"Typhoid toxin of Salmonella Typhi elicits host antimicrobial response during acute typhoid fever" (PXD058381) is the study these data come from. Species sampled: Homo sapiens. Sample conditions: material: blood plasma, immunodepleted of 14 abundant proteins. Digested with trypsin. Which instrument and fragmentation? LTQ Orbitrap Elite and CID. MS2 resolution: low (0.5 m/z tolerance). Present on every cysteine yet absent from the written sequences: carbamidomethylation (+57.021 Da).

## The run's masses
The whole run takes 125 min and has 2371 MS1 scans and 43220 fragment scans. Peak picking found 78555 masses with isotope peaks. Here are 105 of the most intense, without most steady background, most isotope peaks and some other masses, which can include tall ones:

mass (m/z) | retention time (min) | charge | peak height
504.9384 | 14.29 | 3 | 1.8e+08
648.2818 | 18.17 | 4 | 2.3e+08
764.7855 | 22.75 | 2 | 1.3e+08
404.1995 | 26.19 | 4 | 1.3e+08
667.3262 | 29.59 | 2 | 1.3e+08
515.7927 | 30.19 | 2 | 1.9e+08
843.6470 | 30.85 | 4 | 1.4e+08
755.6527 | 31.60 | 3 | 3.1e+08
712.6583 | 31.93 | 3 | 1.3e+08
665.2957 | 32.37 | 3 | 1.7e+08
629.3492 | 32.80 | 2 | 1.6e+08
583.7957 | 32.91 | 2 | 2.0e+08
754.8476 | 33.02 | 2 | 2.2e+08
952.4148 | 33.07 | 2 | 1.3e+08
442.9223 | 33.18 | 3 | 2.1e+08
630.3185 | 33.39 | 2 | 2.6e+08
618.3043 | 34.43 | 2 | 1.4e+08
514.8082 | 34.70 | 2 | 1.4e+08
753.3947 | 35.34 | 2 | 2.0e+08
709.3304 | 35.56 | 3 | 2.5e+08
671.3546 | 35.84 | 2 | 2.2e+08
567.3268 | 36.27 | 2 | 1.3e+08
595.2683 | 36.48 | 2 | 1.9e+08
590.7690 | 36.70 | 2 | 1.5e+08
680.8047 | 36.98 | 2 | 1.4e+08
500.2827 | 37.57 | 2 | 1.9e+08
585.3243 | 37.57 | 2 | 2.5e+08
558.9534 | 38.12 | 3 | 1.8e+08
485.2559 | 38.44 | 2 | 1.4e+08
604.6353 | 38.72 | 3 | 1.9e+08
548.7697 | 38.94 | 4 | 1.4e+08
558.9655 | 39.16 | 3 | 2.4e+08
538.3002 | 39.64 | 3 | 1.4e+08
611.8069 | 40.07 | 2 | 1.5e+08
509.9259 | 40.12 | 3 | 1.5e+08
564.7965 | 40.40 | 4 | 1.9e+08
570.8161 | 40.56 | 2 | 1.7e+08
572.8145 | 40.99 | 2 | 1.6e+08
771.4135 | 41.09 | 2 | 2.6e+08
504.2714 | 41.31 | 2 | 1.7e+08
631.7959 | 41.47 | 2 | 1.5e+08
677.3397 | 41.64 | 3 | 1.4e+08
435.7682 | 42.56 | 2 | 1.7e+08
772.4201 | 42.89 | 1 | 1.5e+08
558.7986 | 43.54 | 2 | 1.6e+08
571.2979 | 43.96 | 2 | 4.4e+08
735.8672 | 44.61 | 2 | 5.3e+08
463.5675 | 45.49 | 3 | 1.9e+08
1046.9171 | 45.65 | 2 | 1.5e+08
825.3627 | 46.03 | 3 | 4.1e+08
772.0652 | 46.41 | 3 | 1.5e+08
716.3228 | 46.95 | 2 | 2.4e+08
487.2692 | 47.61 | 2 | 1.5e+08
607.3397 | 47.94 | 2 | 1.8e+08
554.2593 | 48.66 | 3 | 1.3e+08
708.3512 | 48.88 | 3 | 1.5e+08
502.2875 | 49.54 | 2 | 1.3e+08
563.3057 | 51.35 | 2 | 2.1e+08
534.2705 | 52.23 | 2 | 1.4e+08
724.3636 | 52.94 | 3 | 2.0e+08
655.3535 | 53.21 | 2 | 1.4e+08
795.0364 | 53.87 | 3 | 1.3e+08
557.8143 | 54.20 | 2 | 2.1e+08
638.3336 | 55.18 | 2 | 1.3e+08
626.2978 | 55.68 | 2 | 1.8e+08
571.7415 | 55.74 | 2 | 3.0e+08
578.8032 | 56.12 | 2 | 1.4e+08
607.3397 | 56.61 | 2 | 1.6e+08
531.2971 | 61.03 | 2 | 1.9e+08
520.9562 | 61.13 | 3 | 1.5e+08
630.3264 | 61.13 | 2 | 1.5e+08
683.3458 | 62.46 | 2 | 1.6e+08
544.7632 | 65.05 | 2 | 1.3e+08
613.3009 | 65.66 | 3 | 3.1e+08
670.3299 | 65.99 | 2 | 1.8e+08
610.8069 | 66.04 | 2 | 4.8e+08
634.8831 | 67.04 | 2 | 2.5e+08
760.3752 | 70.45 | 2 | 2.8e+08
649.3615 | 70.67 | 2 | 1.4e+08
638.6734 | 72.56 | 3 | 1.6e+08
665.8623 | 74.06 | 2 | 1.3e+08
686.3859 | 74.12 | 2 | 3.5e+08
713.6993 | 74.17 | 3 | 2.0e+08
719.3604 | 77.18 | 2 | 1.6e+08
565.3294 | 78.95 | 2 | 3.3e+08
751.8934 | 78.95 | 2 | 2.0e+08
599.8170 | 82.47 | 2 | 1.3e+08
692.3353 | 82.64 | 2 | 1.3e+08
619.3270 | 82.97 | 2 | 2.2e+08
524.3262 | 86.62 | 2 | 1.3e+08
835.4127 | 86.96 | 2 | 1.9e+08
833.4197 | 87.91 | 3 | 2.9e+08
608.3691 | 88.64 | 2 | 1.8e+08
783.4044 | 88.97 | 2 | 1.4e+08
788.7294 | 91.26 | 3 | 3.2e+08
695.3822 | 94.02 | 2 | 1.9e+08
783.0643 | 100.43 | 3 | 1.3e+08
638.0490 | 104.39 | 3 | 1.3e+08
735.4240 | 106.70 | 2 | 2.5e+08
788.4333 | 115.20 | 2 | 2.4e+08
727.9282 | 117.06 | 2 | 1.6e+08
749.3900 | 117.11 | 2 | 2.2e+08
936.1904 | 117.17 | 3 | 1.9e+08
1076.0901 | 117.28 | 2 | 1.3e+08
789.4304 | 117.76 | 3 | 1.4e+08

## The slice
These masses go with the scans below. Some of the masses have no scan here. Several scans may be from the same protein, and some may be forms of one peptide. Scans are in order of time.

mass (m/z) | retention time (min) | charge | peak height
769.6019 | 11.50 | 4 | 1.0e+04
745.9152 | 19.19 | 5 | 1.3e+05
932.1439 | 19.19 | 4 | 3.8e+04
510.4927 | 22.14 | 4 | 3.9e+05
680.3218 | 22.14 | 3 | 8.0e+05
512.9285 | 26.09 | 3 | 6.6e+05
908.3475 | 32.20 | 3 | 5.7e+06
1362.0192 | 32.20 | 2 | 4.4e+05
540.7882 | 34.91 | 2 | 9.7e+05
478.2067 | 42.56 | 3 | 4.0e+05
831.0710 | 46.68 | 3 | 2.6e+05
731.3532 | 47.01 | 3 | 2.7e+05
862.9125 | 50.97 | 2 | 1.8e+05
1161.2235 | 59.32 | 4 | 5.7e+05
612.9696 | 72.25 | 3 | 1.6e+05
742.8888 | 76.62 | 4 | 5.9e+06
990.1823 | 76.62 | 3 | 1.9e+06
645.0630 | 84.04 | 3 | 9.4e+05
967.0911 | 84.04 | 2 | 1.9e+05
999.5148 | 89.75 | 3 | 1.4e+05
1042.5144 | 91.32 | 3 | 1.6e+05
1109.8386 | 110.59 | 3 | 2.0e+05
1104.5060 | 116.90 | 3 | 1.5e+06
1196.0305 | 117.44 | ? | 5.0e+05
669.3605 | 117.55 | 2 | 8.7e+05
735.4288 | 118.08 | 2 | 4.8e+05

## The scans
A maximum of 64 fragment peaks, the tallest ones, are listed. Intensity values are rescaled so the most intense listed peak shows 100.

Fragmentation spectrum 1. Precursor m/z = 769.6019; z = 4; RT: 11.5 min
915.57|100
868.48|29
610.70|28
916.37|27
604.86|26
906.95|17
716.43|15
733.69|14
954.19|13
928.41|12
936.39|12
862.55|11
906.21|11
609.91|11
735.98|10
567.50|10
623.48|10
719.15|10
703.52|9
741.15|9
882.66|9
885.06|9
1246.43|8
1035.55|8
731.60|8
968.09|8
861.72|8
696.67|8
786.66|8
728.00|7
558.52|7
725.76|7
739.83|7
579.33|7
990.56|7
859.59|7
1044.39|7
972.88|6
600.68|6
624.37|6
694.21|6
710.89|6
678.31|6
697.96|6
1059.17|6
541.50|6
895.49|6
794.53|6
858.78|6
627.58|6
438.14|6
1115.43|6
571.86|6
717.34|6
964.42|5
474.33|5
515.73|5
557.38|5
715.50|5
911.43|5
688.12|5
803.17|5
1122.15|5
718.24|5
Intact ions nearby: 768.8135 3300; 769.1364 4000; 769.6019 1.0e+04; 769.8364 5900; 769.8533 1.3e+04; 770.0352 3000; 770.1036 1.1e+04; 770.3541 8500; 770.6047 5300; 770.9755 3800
Best candidate: SKEEPCEEGSLPQSLHTHQDTQGTSHR
Probability correct: 0.99
Runners-up: n/a
From: Myelin regulatory factor (MYRF, Q9Y2G1)
Peak assignments:
915.57	y16^2
610.70	y16^3
954.19	y25^3
567.50	b10^2
1246.43	b11
968.09	b26^3
1115.43	b10-18
474.33	b4
557.38	y5
803.17	y14^2

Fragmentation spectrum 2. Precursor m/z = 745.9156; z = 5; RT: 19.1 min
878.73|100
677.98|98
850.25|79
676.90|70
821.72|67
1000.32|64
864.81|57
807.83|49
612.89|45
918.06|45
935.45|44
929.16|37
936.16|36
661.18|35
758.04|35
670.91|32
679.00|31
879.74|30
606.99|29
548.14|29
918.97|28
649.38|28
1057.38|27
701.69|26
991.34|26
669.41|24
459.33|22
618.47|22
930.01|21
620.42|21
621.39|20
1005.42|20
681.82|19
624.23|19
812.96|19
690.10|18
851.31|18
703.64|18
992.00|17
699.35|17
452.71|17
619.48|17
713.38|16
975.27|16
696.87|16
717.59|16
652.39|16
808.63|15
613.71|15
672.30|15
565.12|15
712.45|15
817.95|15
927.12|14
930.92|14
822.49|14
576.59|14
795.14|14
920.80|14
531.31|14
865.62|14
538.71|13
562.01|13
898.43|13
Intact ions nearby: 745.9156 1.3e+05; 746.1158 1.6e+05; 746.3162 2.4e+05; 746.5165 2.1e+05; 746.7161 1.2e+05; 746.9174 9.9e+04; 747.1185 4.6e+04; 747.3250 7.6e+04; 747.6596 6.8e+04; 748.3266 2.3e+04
Best candidate: NCETHKDDQLICVNENGGCEQYCSDHTGTKR
Probability correct: 0.99
Runners-up: n/a
From: Coagulation factor VII (F7, P08709)
Peak assignments:
878.73	y15^2
677.98	b11^2
676.90	b17^3 or y11^2
1000.32	b8 or y17^2
612.89	y10^2
935.45	y16^2
929.16	b15^2
758.04	b12^2
624.23	b5-18 or y16^3
699.35	y6

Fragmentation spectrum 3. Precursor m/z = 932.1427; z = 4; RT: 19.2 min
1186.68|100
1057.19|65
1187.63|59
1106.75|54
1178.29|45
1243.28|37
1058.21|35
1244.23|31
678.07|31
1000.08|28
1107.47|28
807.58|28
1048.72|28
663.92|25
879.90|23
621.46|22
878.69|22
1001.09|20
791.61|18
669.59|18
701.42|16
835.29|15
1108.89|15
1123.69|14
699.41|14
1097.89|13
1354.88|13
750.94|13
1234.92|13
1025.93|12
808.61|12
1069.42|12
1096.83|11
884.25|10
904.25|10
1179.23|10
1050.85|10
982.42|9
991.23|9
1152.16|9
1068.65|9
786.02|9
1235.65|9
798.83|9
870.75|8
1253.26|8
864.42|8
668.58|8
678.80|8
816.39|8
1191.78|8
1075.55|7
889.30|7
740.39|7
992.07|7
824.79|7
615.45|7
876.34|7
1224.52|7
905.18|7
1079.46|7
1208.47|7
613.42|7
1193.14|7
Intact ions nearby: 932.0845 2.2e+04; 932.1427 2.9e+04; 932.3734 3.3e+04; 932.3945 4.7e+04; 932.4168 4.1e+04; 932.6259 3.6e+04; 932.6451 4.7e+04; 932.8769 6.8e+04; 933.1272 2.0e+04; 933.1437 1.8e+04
Same neutral mass as scan 2, at another charge and at about the same time. Recurring here: that scan's b11^2, y6 and y15^2.
Best candidate: NCETHKDDQLICVNENGGCEQYCSDHTGTKR
Probability correct: 0.90
Runners-up: n/a
From: Coagulation factor VII (F7, P08709)
Peak assignments:
1186.68	y20^2
1057.19	y18^2
1106.75	y19^2
1243.28	y21^2
678.07	b11^2
1000.08	y17^2
807.58	b13^2
621.46	b10^2
878.69	y15^2
791.61	y20^3
699.41	y6
982.42	b8-18
864.42	b14^2

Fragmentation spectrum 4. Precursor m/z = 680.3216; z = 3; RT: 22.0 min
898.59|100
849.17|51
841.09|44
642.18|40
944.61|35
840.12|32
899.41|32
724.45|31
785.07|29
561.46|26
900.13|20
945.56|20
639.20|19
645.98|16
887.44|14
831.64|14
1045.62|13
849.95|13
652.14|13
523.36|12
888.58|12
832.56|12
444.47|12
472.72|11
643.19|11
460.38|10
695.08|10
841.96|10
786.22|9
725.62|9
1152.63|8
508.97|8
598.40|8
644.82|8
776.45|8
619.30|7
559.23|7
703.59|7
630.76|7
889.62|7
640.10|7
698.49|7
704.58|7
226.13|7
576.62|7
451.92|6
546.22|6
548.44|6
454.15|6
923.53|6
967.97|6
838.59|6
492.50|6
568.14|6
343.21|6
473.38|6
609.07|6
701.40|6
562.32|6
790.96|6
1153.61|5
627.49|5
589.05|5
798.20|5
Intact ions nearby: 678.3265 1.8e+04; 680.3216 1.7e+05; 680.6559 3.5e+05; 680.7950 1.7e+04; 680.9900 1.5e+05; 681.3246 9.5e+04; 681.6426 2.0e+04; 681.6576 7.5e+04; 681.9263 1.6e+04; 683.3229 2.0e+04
Best candidate: DKVQYECATGYYTAGGKK
Probability correct: 0.99
Runners-up: n/a
From: Coagulation factor XIII B chain (F13B, P05160)
Peak assignments:
898.59	y16^2
849.17	y15^2
642.18	y17^3
944.61	y9
840.12	y15-18^2
724.45	y7
785.07	y14^2
561.46	y6
945.56	y9 iso1
639.20	y12^2
887.44	y8
1045.62	y10
523.36	y10^2
444.47	y8^2
472.72	y9^2
460.38	y5
725.62	y7 iso1
1152.63	b10
703.59	y13^2
226.13	b2-18
548.44	b9^2
923.53	b7
343.21	b3
562.32	y6 iso1
1153.61	b10 iso1

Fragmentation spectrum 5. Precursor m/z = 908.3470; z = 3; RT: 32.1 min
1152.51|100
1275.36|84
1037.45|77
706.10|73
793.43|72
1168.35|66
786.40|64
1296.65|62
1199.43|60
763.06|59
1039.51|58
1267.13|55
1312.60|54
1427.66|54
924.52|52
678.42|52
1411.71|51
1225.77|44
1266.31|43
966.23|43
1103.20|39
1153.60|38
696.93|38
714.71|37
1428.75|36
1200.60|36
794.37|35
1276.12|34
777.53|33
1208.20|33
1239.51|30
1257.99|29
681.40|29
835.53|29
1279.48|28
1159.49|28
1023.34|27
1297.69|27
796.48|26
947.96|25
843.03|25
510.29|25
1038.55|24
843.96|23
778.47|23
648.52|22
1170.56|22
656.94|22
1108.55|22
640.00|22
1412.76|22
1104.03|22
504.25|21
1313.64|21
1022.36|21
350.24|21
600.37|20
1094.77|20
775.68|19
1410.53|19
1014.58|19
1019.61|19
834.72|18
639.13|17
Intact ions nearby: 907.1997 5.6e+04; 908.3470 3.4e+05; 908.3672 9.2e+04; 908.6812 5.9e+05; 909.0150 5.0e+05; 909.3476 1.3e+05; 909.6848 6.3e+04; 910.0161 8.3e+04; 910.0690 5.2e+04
Best candidate: HLVCNGDQDCLDGSDEDDCEDVR
Probability correct: 0.99
Runners-up: n/a
From: Complement component C8 alpha chain (C8A, P07357)
Peak assignments:
1152.51	y9
1275.36	b22^2
1037.45	y8
793.43	y6
1168.35	b20^2
786.40	b14^2
1296.65	y11
1199.43	b10
763.06	y13^2
1039.51	b9
1312.60	b11
1427.66	b12
924.52	b8
678.42	y5
1411.71	y12
1225.77	b21^2
966.23	b17^2
1153.60	y9 iso1
714.71	b12^2
1428.75	b12 iso1
1200.60	b10 iso1
794.37	y6 iso1
777.53	b14-18^2
1239.51	y10
681.40	b6
1023.34	b18^2
1297.69	y11 iso1
796.48	b7
843.03	y14^2
510.29	b4
1038.55	y8 iso1
656.94	b11^2
640.00	y11-18^2
1412.76	y12 iso1
1313.64	b11 iso1
1022.36	y17^2 or b9-17
350.24	b3
600.37	b10^2
1014.58	b18-18^2

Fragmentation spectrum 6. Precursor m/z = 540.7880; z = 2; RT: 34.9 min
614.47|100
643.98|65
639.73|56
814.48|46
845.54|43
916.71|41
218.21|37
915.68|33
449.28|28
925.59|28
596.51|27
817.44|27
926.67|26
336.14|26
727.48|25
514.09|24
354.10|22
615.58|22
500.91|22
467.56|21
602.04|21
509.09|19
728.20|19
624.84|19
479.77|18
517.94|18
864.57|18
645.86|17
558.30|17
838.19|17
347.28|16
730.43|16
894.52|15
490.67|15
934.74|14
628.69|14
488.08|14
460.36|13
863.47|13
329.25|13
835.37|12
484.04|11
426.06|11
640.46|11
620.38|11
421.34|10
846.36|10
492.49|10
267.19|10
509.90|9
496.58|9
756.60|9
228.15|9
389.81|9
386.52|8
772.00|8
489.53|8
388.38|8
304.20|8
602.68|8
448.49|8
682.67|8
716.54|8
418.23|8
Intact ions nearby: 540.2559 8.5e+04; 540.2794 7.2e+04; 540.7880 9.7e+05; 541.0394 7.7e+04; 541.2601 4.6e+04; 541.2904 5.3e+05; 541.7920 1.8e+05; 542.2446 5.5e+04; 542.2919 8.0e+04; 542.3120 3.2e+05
Best candidate: [Formyl]-HTSLGPLEAK
Probability correct: 0.85
Runners-up: n/a
From: Complement component C8 alpha chain (C8A, P07357)
Peak assignments:
614.47	y6
814.48	y8
845.54	b8-18
218.21	y2
915.68	y9
449.28	b4-18
336.14	b3-18
727.48	y7
354.10	b3
615.58	y6 iso1
347.28	y3
460.36	y4
863.47	b8
329.25	y3-18
846.36	b8-18 iso1
267.19	b2
716.54	b7-18

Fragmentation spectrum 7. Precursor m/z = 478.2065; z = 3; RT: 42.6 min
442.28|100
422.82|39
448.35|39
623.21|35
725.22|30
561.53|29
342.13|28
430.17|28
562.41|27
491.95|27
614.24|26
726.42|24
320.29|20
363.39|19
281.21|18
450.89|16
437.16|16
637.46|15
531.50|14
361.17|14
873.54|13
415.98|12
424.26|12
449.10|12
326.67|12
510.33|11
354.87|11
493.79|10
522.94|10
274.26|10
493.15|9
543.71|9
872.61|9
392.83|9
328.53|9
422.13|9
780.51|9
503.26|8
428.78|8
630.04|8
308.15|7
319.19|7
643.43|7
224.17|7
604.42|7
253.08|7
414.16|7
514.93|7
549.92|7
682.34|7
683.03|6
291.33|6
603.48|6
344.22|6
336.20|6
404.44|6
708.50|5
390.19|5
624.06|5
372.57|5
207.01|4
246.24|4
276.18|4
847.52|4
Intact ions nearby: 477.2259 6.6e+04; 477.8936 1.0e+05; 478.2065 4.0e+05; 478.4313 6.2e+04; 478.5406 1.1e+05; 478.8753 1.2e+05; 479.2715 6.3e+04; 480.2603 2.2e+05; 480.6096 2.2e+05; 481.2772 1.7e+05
Best candidate: [Formyl]-CFDHHFLEGSR
Probability correct: 0.85
Runners-up: n/a
From: Coagulation factor XIII B chain (F13B, P05160)
Peak assignments:
448.35	y4
623.21	y10^2
725.22	b5
561.53	y5
430.17	y4-18
491.95	y8^2
363.39	b5^2
281.21	y5^2
354.87	y6^2
328.53	y8^3
630.04	b10^2
308.15	a2
319.19	y3
336.20	b2
708.50	y6

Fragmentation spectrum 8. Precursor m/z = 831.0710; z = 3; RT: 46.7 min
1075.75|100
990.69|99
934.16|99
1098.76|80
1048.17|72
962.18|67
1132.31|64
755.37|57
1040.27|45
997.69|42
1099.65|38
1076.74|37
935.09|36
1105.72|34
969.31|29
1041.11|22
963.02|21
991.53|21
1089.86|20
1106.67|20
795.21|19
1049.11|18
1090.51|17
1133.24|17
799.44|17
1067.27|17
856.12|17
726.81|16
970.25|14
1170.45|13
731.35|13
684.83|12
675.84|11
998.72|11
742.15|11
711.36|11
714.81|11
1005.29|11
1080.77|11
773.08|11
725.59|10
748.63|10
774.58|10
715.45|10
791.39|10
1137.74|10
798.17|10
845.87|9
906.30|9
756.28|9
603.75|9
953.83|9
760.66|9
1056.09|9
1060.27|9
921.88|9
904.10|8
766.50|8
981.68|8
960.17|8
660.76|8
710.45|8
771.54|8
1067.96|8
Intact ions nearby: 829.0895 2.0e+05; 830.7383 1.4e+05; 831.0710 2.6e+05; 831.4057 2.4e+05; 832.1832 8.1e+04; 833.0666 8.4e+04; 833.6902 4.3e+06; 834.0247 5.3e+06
Best candidate: NLIAVLGEHDLSEHDGDEQSRR as its M+1 isotope
Probability correct: 0.85
Runners-up: n/a
From: Coagulation factor VII (F7, P08709)
Peak assignments:
1075.75	y19^2
990.69	y17^2
934.16	y16^2
962.18	y8
1132.31	y20^2
755.37	y20^3
1040.27	y18^2
963.02	y8 iso1
714.81	y12^2
1080.77	b20^2

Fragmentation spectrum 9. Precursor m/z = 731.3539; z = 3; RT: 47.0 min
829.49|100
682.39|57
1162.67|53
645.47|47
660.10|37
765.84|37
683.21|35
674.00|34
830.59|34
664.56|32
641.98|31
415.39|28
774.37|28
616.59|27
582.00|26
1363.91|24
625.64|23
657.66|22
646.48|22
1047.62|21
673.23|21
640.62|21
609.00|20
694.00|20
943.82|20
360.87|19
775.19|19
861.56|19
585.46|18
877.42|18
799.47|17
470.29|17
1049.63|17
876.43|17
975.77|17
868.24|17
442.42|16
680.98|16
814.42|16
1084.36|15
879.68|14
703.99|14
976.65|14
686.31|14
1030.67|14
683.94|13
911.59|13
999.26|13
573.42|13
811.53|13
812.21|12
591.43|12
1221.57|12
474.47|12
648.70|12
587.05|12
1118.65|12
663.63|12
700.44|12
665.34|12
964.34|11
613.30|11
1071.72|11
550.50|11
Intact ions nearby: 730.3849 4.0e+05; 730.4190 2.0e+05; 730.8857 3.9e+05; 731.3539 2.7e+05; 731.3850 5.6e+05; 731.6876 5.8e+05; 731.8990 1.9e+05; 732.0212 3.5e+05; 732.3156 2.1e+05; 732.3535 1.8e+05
Best candidate: KTICESSGIWSNPSPICQK
Probability correct: 0.90
Runners-up: n/a
From: L-selectin (SELL, P14151)
Peak assignments:
829.49	y7
682.39	b12^2
1162.67	b10
645.47	y5
830.59	y7 iso1
415.39	y7^2
616.59	b11-18^2
582.00	b10^2
625.64	b11^2
646.48	y5 iso1
609.00	y10^2
694.00	y12^2
879.68	b16^2
1030.67	y9
811.53	y7-18

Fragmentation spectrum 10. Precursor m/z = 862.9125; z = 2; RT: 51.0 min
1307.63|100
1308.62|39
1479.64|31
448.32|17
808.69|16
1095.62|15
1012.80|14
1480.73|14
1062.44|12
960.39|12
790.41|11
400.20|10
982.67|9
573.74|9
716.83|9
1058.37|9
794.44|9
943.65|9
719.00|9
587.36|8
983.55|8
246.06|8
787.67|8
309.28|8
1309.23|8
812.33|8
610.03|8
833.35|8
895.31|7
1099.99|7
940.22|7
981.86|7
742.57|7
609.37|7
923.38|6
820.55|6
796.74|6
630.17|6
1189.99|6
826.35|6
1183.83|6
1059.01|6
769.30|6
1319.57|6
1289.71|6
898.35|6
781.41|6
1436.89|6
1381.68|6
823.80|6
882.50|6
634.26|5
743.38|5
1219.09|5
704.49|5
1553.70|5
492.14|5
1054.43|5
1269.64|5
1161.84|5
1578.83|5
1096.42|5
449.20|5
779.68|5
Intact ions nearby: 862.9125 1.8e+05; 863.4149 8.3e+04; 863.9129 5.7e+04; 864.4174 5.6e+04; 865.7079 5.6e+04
Best candidate: [Formyl]-CTKPDLSNGYISDVK
Probability correct: 0.85
Runners-up: n/a
From: Coagulation factor XIII B chain (F13B, P05160)
Peak assignments:
1307.63	y12
1308.62	y12 iso1
1479.64	b13
448.32	y4
1095.62	y10
1480.73	b13 iso1
400.20	b3-18
982.67	y9
573.74	b10-18^2
246.06	y2
812.33	b7-18
1289.71	y12-18
781.41	y7
743.38	b6
1578.83	b14
1096.42	y10 iso1
449.20	y4 iso1

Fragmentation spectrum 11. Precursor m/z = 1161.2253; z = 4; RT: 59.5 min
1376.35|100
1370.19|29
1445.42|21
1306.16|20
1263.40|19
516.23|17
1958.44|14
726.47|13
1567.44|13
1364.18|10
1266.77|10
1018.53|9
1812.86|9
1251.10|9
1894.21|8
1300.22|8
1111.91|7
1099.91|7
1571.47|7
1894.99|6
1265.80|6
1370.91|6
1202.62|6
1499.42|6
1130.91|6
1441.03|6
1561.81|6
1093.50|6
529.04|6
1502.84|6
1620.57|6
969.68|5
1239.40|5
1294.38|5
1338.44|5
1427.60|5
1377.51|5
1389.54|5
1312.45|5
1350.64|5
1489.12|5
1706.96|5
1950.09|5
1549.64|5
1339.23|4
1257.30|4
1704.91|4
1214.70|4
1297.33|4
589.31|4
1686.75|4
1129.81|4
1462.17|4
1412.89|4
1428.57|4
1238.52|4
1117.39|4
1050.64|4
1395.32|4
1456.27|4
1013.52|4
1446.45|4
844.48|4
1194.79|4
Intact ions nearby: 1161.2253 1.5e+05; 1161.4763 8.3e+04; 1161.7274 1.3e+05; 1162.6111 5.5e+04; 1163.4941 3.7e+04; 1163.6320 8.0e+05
Best candidate: HLVCNGDQDCLDGSDEDDCEDVRAIDEDCSQYEPIPGSQK as its M+1 isotope
Probability correct: 0.60
Runners-up: HLVCN[Deamidated]GDQDCLDGSDEDDCEDVRAIDEDCSQYEPIPGSQK (confidence 0.20)
From: Complement component C8 alpha chain (C8A, P07357)
Peak assignments for the leading candidate:
1376.35	b35^3
1370.19	b35-18^3 or b35-17^3
1445.42	b25^2
1306.16	b33^3
516.23	y5
1958.44	b33^2
726.47	y7
1567.44	b27^2
1266.77	b22-17^2
1018.53	y9
1571.47	b14
1502.84	b26^2
1620.57	y14-17
1427.60	b12
1312.45	b11
1704.91	b29^2
1686.75	b15
1428.57	b12 iso1

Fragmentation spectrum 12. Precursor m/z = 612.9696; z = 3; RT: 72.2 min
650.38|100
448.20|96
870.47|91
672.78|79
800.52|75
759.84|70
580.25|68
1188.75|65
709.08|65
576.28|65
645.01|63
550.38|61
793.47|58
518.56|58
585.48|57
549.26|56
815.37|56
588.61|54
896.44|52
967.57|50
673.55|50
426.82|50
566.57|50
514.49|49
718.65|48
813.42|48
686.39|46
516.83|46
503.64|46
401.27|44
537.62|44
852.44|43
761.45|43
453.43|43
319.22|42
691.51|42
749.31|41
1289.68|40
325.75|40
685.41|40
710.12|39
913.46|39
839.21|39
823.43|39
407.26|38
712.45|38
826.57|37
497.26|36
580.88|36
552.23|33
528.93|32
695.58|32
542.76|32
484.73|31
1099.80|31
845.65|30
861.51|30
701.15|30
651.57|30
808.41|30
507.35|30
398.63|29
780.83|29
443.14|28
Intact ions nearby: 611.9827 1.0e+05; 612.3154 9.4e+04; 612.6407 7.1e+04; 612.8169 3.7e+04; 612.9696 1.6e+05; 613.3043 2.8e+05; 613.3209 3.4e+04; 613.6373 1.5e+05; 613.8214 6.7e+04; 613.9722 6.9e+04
Best candidate: KLSFFCLAGYTTESGR
Probability correct: 0.90
Runners-up: n/a
From: Coagulation factor XIII B chain (F13B, P05160)
Peak assignments:
650.38	y6
448.20	y4
870.47	y8
759.84	b13^2
645.01	b11^2
549.26	y5
896.44	b7
967.57	b8
813.42	y7
319.22	y3
695.58	b12^2
651.57	y6 iso1

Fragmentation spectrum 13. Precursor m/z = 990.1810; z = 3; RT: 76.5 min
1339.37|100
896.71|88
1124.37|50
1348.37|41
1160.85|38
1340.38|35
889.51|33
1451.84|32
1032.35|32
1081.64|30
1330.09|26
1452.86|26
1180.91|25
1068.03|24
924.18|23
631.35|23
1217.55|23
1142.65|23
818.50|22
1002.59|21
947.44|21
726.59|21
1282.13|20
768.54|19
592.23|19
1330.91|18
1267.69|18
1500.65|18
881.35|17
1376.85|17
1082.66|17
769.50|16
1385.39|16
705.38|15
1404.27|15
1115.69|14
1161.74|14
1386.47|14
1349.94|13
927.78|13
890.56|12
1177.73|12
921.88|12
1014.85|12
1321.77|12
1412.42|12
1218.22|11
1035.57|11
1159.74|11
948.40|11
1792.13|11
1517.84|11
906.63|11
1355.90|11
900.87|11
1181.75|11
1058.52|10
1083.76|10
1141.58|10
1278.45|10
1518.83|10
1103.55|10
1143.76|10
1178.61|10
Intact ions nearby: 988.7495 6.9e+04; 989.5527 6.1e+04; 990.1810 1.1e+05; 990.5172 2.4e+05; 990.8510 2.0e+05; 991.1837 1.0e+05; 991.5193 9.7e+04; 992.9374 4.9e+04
Best candidate: QAAGSGHLLALGTPENPSWLSLHLQDQK
Probability correct: 0.99
Runners-up: n/a
From: Sex hormone-binding globulin (SHBG, P04278)
Peak assignments:
896.71	y15^2
1124.37	y20^2
1160.85	b23-18^2
889.51	b10-17
1451.84	y12
1032.35	y18^2
1081.64	y9
1452.86	y12 iso1
1180.91	y21^2
1068.03	y19^2
924.18	y26^3
631.35	y5
818.50	b9-17
1002.59	b11-17
726.59	y12^2
768.54	y6
592.23	b7-17 or y15-18^3
1267.69	y10
881.35	y7 or y24^3
1082.66	y9 iso1
1385.39	y26^2
705.38	b8-17
1349.94	y25^2
890.56	b10-17 iso1
1177.73	b13
1035.57	b21-18^2
1159.74	b13-18
1792.13	y15
1517.84	b16
906.63	b10
1518.83	b16 iso1
1178.61	b13 iso1

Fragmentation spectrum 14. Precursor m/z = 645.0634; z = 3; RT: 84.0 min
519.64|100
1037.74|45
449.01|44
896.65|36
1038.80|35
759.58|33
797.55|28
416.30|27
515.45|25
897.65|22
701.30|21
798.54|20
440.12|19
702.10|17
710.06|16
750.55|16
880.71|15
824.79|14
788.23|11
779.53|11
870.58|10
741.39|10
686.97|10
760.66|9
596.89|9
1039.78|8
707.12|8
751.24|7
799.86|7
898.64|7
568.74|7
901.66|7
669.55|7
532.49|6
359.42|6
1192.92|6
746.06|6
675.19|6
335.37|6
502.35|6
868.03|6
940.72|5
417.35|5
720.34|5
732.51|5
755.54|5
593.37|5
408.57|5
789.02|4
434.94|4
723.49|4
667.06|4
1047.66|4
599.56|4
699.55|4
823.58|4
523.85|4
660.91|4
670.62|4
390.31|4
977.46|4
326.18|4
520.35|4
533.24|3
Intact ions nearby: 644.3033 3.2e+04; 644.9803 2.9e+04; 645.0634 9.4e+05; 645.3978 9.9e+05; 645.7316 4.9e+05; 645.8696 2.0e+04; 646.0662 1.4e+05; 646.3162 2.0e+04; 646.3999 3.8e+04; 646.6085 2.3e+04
Best candidate: RLTVGAAQVPAQLLVGALR
Probability correct: 0.99
Runners-up: n/a
From: Monocyte differentiation antigen CD14 (CD14, P08571)
Peak assignments:
519.64	y10^2
1037.74	y10
449.01	b9^2
896.65	b9
1038.80	y10 iso1
759.58	b15^2
797.55	b8
416.30	y4
515.45	y5
897.65	b9 iso1
710.06	b14^2
750.55	b15-18^2
788.23	b16^2
596.89	b12^2
669.55	b7
359.42	y3
335.37	b7^2
940.72	y9
417.35	y4 iso1
732.51	y15^2
1047.66	b11-17
670.62	b7 iso1

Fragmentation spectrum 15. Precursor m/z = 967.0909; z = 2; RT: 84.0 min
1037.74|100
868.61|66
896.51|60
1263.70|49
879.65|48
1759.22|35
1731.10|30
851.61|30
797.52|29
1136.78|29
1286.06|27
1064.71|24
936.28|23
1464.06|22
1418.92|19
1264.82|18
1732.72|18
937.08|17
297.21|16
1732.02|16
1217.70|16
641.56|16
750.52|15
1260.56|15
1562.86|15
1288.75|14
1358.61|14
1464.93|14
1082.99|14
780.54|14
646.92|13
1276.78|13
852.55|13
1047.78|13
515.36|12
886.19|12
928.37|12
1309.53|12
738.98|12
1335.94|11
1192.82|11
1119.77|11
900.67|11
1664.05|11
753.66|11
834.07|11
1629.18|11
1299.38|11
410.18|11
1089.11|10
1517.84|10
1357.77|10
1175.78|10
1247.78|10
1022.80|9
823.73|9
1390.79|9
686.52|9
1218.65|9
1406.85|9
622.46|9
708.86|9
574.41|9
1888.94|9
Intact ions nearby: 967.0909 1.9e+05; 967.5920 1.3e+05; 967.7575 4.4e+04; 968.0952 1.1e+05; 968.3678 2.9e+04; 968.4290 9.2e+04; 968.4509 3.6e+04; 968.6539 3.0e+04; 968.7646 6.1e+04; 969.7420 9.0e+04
The same neutral mass as scan 14, in a different charge state and at about the same time. Recurring here: that scan's b8, b9, y5 and y10.
Best candidate: RLTVGAAQVPAQLLVGALR
Probability correct: 0.99
Runners-up: n/a
From: Monocyte differentiation antigen CD14 (CD14, P08571)
Peak assignments:
1037.74	y10
868.61	a9
896.51	b9
1759.22	b18
1731.10	a18
851.61	y8-18
797.52	b8
1136.78	y11
1064.71	b11
1464.06	y15
1418.92	b14
1264.82	y12
641.56	a7
1562.86	y16
1288.75	b13-17
1464.93	y15 iso1
780.54	b8-17
515.36	y5
1335.94	y13
1192.82	b12
1119.77	y11-17
1664.05	y17
1517.84	b15
1175.78	b12-17
1247.78	y12-17
823.73	b17^2 or y17-18^2
1406.85	y14

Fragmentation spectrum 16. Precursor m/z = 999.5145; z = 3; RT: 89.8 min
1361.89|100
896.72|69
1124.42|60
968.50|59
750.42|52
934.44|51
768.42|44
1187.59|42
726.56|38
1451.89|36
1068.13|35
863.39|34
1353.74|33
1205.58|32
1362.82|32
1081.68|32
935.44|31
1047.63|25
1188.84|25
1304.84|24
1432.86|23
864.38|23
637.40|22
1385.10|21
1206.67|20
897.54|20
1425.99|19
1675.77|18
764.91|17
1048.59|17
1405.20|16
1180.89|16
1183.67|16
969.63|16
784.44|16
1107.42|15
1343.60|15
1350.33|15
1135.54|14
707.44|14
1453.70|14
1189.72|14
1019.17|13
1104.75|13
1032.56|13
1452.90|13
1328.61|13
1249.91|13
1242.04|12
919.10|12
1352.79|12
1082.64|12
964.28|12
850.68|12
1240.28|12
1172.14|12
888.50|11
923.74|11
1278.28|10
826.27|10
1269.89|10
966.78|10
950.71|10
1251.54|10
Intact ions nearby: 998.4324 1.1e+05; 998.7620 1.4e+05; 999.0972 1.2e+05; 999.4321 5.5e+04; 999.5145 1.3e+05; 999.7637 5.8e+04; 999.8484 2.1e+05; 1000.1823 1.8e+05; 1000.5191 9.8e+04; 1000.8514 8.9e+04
Relative to scan 13, this peptide measures about 28.00 Da heavier. Shared peaks include scan 13's y6, y9, y12, y12^2, y15^2, y20^2 and y21^2. Shifted by that mass: that scan's b10 to 934.44, b13 to 1205.58.
Best candidate: [Formyl]-QAAGSGHLLALGTPENPSWLSLHLQDQK
Probability correct: 0.90
Runners-up: n/a
From: Sex hormone-binding globulin (SHBG, P04278)
Peak assignments:
1361.89	b26^2
896.72	y15^2
1124.42	y20^2
968.50	y8
750.42	b8
934.44	b10
768.42	y6
1187.59	b13-18
726.56	y12^2
1451.89	y12
863.39	b9
1205.58	b13
1081.68	y9
935.44	b10 iso1
1047.63	b11
864.38	b9 iso1
637.40	b7
1206.67	b13 iso1
1425.99	b27^2
1048.59	b11 iso1
1180.89	y21^2
1183.67	b23^2
969.63	y8 iso1
707.44	b15-18^2
1104.75	b12
1452.90	y12 iso1
1352.79	b26-18^2
1082.64	y9 iso1
1240.28	b24^2 or y22-18^2

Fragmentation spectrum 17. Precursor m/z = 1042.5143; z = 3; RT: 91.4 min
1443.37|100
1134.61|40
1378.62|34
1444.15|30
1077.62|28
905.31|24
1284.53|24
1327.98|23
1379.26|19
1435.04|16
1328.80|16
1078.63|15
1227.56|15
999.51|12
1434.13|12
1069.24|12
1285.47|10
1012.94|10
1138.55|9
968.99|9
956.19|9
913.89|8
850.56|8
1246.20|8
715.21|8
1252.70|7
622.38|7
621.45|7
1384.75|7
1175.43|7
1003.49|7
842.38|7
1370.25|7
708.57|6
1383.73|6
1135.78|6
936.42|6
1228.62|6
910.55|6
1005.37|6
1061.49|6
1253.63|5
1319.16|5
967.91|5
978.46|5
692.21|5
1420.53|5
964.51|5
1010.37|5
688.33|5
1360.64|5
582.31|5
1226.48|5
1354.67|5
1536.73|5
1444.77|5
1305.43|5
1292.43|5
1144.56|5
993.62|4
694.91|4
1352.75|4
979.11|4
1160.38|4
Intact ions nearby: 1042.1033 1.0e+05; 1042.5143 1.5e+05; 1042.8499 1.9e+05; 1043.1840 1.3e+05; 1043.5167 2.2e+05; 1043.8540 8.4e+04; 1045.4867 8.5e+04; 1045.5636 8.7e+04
Best candidate: LQETSNWLLSQQQADGS[Formyl]FQDLSPVIHR
Probability correct: 0.25
Runners-up: LQETSNWLLSQQQADGSFQDLS[Formyl]PVIHR (confidence 0.10)
The peaks do not settle the modification site.
From: Complement C4-B (C4B, P0C0L5), if the peptide is right
Peak assignments for the leading candidate:
1378.62	y24^2
1077.62	y19^2
1284.53	y22^2
1327.98	y23^2
1227.56	y21^2
913.89	y16^2
621.45	y5
842.38	b7-17
708.57	y6
1383.73	y12
936.42	y8

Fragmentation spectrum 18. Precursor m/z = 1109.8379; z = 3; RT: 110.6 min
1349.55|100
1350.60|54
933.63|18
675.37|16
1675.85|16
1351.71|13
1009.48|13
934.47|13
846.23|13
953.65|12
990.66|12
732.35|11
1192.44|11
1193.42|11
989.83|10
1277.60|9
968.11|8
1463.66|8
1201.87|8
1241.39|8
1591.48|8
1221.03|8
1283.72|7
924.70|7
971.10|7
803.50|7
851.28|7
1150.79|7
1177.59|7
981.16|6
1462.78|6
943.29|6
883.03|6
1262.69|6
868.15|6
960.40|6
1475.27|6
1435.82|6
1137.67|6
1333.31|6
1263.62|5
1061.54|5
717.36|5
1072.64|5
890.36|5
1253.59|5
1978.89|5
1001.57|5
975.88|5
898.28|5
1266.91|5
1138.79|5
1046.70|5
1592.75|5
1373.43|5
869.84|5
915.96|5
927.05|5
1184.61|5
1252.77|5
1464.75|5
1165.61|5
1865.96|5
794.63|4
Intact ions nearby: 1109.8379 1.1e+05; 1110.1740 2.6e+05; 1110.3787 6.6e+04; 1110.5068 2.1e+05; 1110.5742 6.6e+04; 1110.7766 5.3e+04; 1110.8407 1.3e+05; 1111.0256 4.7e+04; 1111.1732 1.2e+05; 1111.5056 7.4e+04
Best candidate: KDDIMLDEGM[Oxidation]LQSLMELPDQYNYGMYAK
Probability correct: 0.70
Runners-up: KDDIMLDEGMLQSLM[Oxidation]ELPDQYNYGMYAK (confidence 0.15)
The peaks do not settle the modification site.
From: Complement component C8 alpha chain (C8A, P07357)
Peak assignments for the leading candidate:
1349.55	y11
1350.60	y11 iso1
933.63	b16^2
675.37	y11^2
1009.48	y8
846.23	y7
953.65	y16-17^2
732.35	y6
989.83	b17^2
1277.60	b11
1462.78	y12
960.40	b8
1978.89	b17
1184.61	y20^2
1865.96	b16

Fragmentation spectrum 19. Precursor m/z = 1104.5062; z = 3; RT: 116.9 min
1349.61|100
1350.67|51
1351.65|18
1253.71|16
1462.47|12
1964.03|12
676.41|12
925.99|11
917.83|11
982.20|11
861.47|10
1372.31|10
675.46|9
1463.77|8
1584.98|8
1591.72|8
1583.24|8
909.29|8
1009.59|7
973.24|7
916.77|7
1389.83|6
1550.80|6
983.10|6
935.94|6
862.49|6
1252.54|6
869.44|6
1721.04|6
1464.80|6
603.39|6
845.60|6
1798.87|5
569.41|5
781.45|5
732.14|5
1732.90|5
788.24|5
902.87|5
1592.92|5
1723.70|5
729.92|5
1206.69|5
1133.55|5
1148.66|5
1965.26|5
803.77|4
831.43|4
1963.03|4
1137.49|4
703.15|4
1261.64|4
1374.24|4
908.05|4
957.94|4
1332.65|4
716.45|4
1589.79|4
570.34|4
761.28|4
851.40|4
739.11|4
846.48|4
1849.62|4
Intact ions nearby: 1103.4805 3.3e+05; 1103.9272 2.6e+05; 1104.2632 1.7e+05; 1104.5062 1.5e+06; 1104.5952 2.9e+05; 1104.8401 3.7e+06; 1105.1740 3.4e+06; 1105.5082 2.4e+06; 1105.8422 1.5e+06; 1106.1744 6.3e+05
Best candidate: KDDIMLDEGMLQSLMELPDQYNYGMYAK
Probability correct: 0.99
Runners-up: n/a
From: Complement component C8 alpha chain (C8A, P07357)
Peak assignments:
1349.61	y11
1350.67	y11 iso1
1462.47	y12
982.20	b17^2
1372.31	b23^2
675.46	y11^2
1591.72	y13
1583.24	b27^2 or y27-18^2
1009.59	y8
1389.83	b12
1252.54	y10
603.39	b5
1592.92	y13 iso1
1148.66	b10
831.43	b7
1963.03	b17
1137.49	y9
1261.64	b11
1332.65	y11-17
716.45	b6
1589.79	b14
739.11	b13^2

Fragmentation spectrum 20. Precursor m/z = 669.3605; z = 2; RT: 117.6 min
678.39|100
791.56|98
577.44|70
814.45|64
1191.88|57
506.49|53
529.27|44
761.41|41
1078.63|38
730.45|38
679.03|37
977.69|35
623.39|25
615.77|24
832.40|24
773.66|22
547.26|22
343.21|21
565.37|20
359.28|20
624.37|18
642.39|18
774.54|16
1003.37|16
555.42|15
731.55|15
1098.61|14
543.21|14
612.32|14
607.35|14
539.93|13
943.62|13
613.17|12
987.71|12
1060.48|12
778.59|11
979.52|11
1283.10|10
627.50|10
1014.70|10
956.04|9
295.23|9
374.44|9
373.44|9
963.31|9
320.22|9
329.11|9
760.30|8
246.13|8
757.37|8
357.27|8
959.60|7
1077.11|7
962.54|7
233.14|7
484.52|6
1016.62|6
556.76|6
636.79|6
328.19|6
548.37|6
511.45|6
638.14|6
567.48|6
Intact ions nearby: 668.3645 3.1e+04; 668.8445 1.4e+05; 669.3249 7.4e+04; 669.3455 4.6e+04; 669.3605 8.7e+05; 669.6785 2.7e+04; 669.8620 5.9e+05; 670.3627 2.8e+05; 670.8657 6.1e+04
Best candidate: [Formyl]-GSSTWLTAFVLK
Probability correct: 0.65
Runners-up: GSST[Formyl]WLTAFVLK (confidence 0.10); GS[Formyl]STWLTAFVLK (confidence 0.05); GSS[Formyl]TWLTAFVLK (confidence 0.05)
The peaks do not settle the modification site.
From: Complement C4-B (C4B, P0C0L5)
Peak assignments for the leading candidate:
678.39	y6
791.56	y7
577.44	y5
814.45	b8-18
506.49	y4
529.27	b5-18
761.41	b7
1078.63	y9
977.69	y8
832.40	b8
547.26	b5
343.21	b4-18
359.28	y3
642.39	b6-18
539.93	y9^2
1060.48	b10-18
979.52	b9
959.60	y8-18
962.54	b9-17
548.37	b5 iso1

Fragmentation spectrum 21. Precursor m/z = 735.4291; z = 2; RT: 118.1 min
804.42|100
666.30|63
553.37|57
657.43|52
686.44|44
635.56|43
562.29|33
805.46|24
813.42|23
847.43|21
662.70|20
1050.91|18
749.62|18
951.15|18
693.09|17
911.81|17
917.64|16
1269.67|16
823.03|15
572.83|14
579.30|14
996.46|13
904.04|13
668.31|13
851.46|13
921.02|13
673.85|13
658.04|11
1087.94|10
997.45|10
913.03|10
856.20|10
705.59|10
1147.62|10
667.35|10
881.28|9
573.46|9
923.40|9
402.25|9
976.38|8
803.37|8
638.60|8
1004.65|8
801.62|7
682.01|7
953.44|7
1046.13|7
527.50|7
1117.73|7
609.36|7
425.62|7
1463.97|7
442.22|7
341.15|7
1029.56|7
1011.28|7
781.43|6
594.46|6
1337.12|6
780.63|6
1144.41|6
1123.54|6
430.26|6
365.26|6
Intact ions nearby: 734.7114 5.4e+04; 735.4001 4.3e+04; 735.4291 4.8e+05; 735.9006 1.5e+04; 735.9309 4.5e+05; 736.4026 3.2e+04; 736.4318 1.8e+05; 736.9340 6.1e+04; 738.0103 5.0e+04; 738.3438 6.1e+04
Best candidate: [Formyl]-IALGGLLFPASNLR
Probability correct: 0.40
Runners-up: n/a
From: Sex hormone-binding globulin (SHBG, P04278), if the peptide is right
Peak assignments:
804.42	y7
666.30	b7
553.37	b6
657.43	y6
805.46	y7 iso1
813.42	b8
917.64	y8
572.83	y11^2
667.35	b7 iso1
402.25	y3
365.26	b4-18

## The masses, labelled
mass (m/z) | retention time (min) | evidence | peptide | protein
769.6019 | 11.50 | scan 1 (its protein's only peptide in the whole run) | SKEEPCEEGSLPQSLHTHQDTQGTSHR | MYRF (rests on one peptide)
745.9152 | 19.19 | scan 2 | NCETHKDDQLICVNENGGCEQYCSDHTGTKR | F7
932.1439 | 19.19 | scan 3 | NCETHKDDQLICVNENGGCEQYCSDHTGTKR | F7
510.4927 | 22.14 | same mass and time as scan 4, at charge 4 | DKVQYECATGYYTAGGKK | F13B
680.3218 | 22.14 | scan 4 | DKVQYECATGYYTAGGKK | F13B
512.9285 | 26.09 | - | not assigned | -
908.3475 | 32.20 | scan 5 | HLVCNGDQDCLDGSDEDDCEDVR | C8A
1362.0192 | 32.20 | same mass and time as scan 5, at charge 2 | HLVCNGDQDCLDGSDEDDCEDVR | C8A
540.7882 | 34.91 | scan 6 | [Formyl]-HTSLGPLEAK | C8A
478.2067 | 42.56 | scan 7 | [Formyl]-CFDHHFLEGSR | F13B
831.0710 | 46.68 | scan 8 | NLIAVLGEHDLSEHDGDEQSRR as its M+1 isotope | F7
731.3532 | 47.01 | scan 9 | KTICESSGIWSNPSPICQK | SELL
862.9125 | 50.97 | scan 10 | [Formyl]-CTKPDLSNGYISDVK | F13B
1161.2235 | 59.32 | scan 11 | HLVCNGDQDCLDGSDEDDCEDVRAIDEDCSQYEPIPGSQK as its M+1 isotope (modification uncertain) | C8A
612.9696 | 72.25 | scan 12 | KLSFFCLAGYTTESGR | F13B
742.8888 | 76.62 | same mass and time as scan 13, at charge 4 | QAAGSGHLLALGTPENPSWLSLHLQDQK | SHBG
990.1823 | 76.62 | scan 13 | QAAGSGHLLALGTPENPSWLSLHLQDQK | SHBG
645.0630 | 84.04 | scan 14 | RLTVGAAQVPAQLLVGALR | CD14
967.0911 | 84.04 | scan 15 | RLTVGAAQVPAQLLVGALR | CD14
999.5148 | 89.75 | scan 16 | [Formyl]-QAAGSGHLLALGTPENPSWLSLHLQDQK | SHBG
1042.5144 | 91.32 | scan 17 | LQETSNWLLSQQQADGS[Formyl]FQDLSPVIHR (only a guess) | C4B, if the peptide is right
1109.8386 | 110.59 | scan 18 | KDDIMLDEGM[Oxidation]LQSLMELPDQYNYGMYAK (site uncertain) | C8A
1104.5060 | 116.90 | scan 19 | KDDIMLDEGMLQSLMELPDQYNYGMYAK | C8A
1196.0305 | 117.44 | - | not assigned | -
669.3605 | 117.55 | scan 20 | [Formyl]-GSSTWLTAFVLK (site uncertain) | C4B
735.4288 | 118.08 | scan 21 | [Formyl]-IALGGLLFPASNLR (only a guess) | SHBG, if the peptide is right

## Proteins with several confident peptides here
- Scans 2, 3 and 8: 2 peptides of Coagulation factor VII (F7, P08709). These scans cover residues 140-170 and 263-284 of its 466 residues.
- Scans 4, 7, 10 and 12: 4 peptides of Coagulation factor XIII B chain (F13B, P05160). These scans cover residues 54-69, 91-105, 174-191 and 553-563 of its 661 residues.
- Scans 5, 6, 11, 18 and 19: 4 peptides of Complement component C8 alpha chain (C8A, P07357). These scans cover residues 112-151, 305-332 and 470-479 of its 584 residues.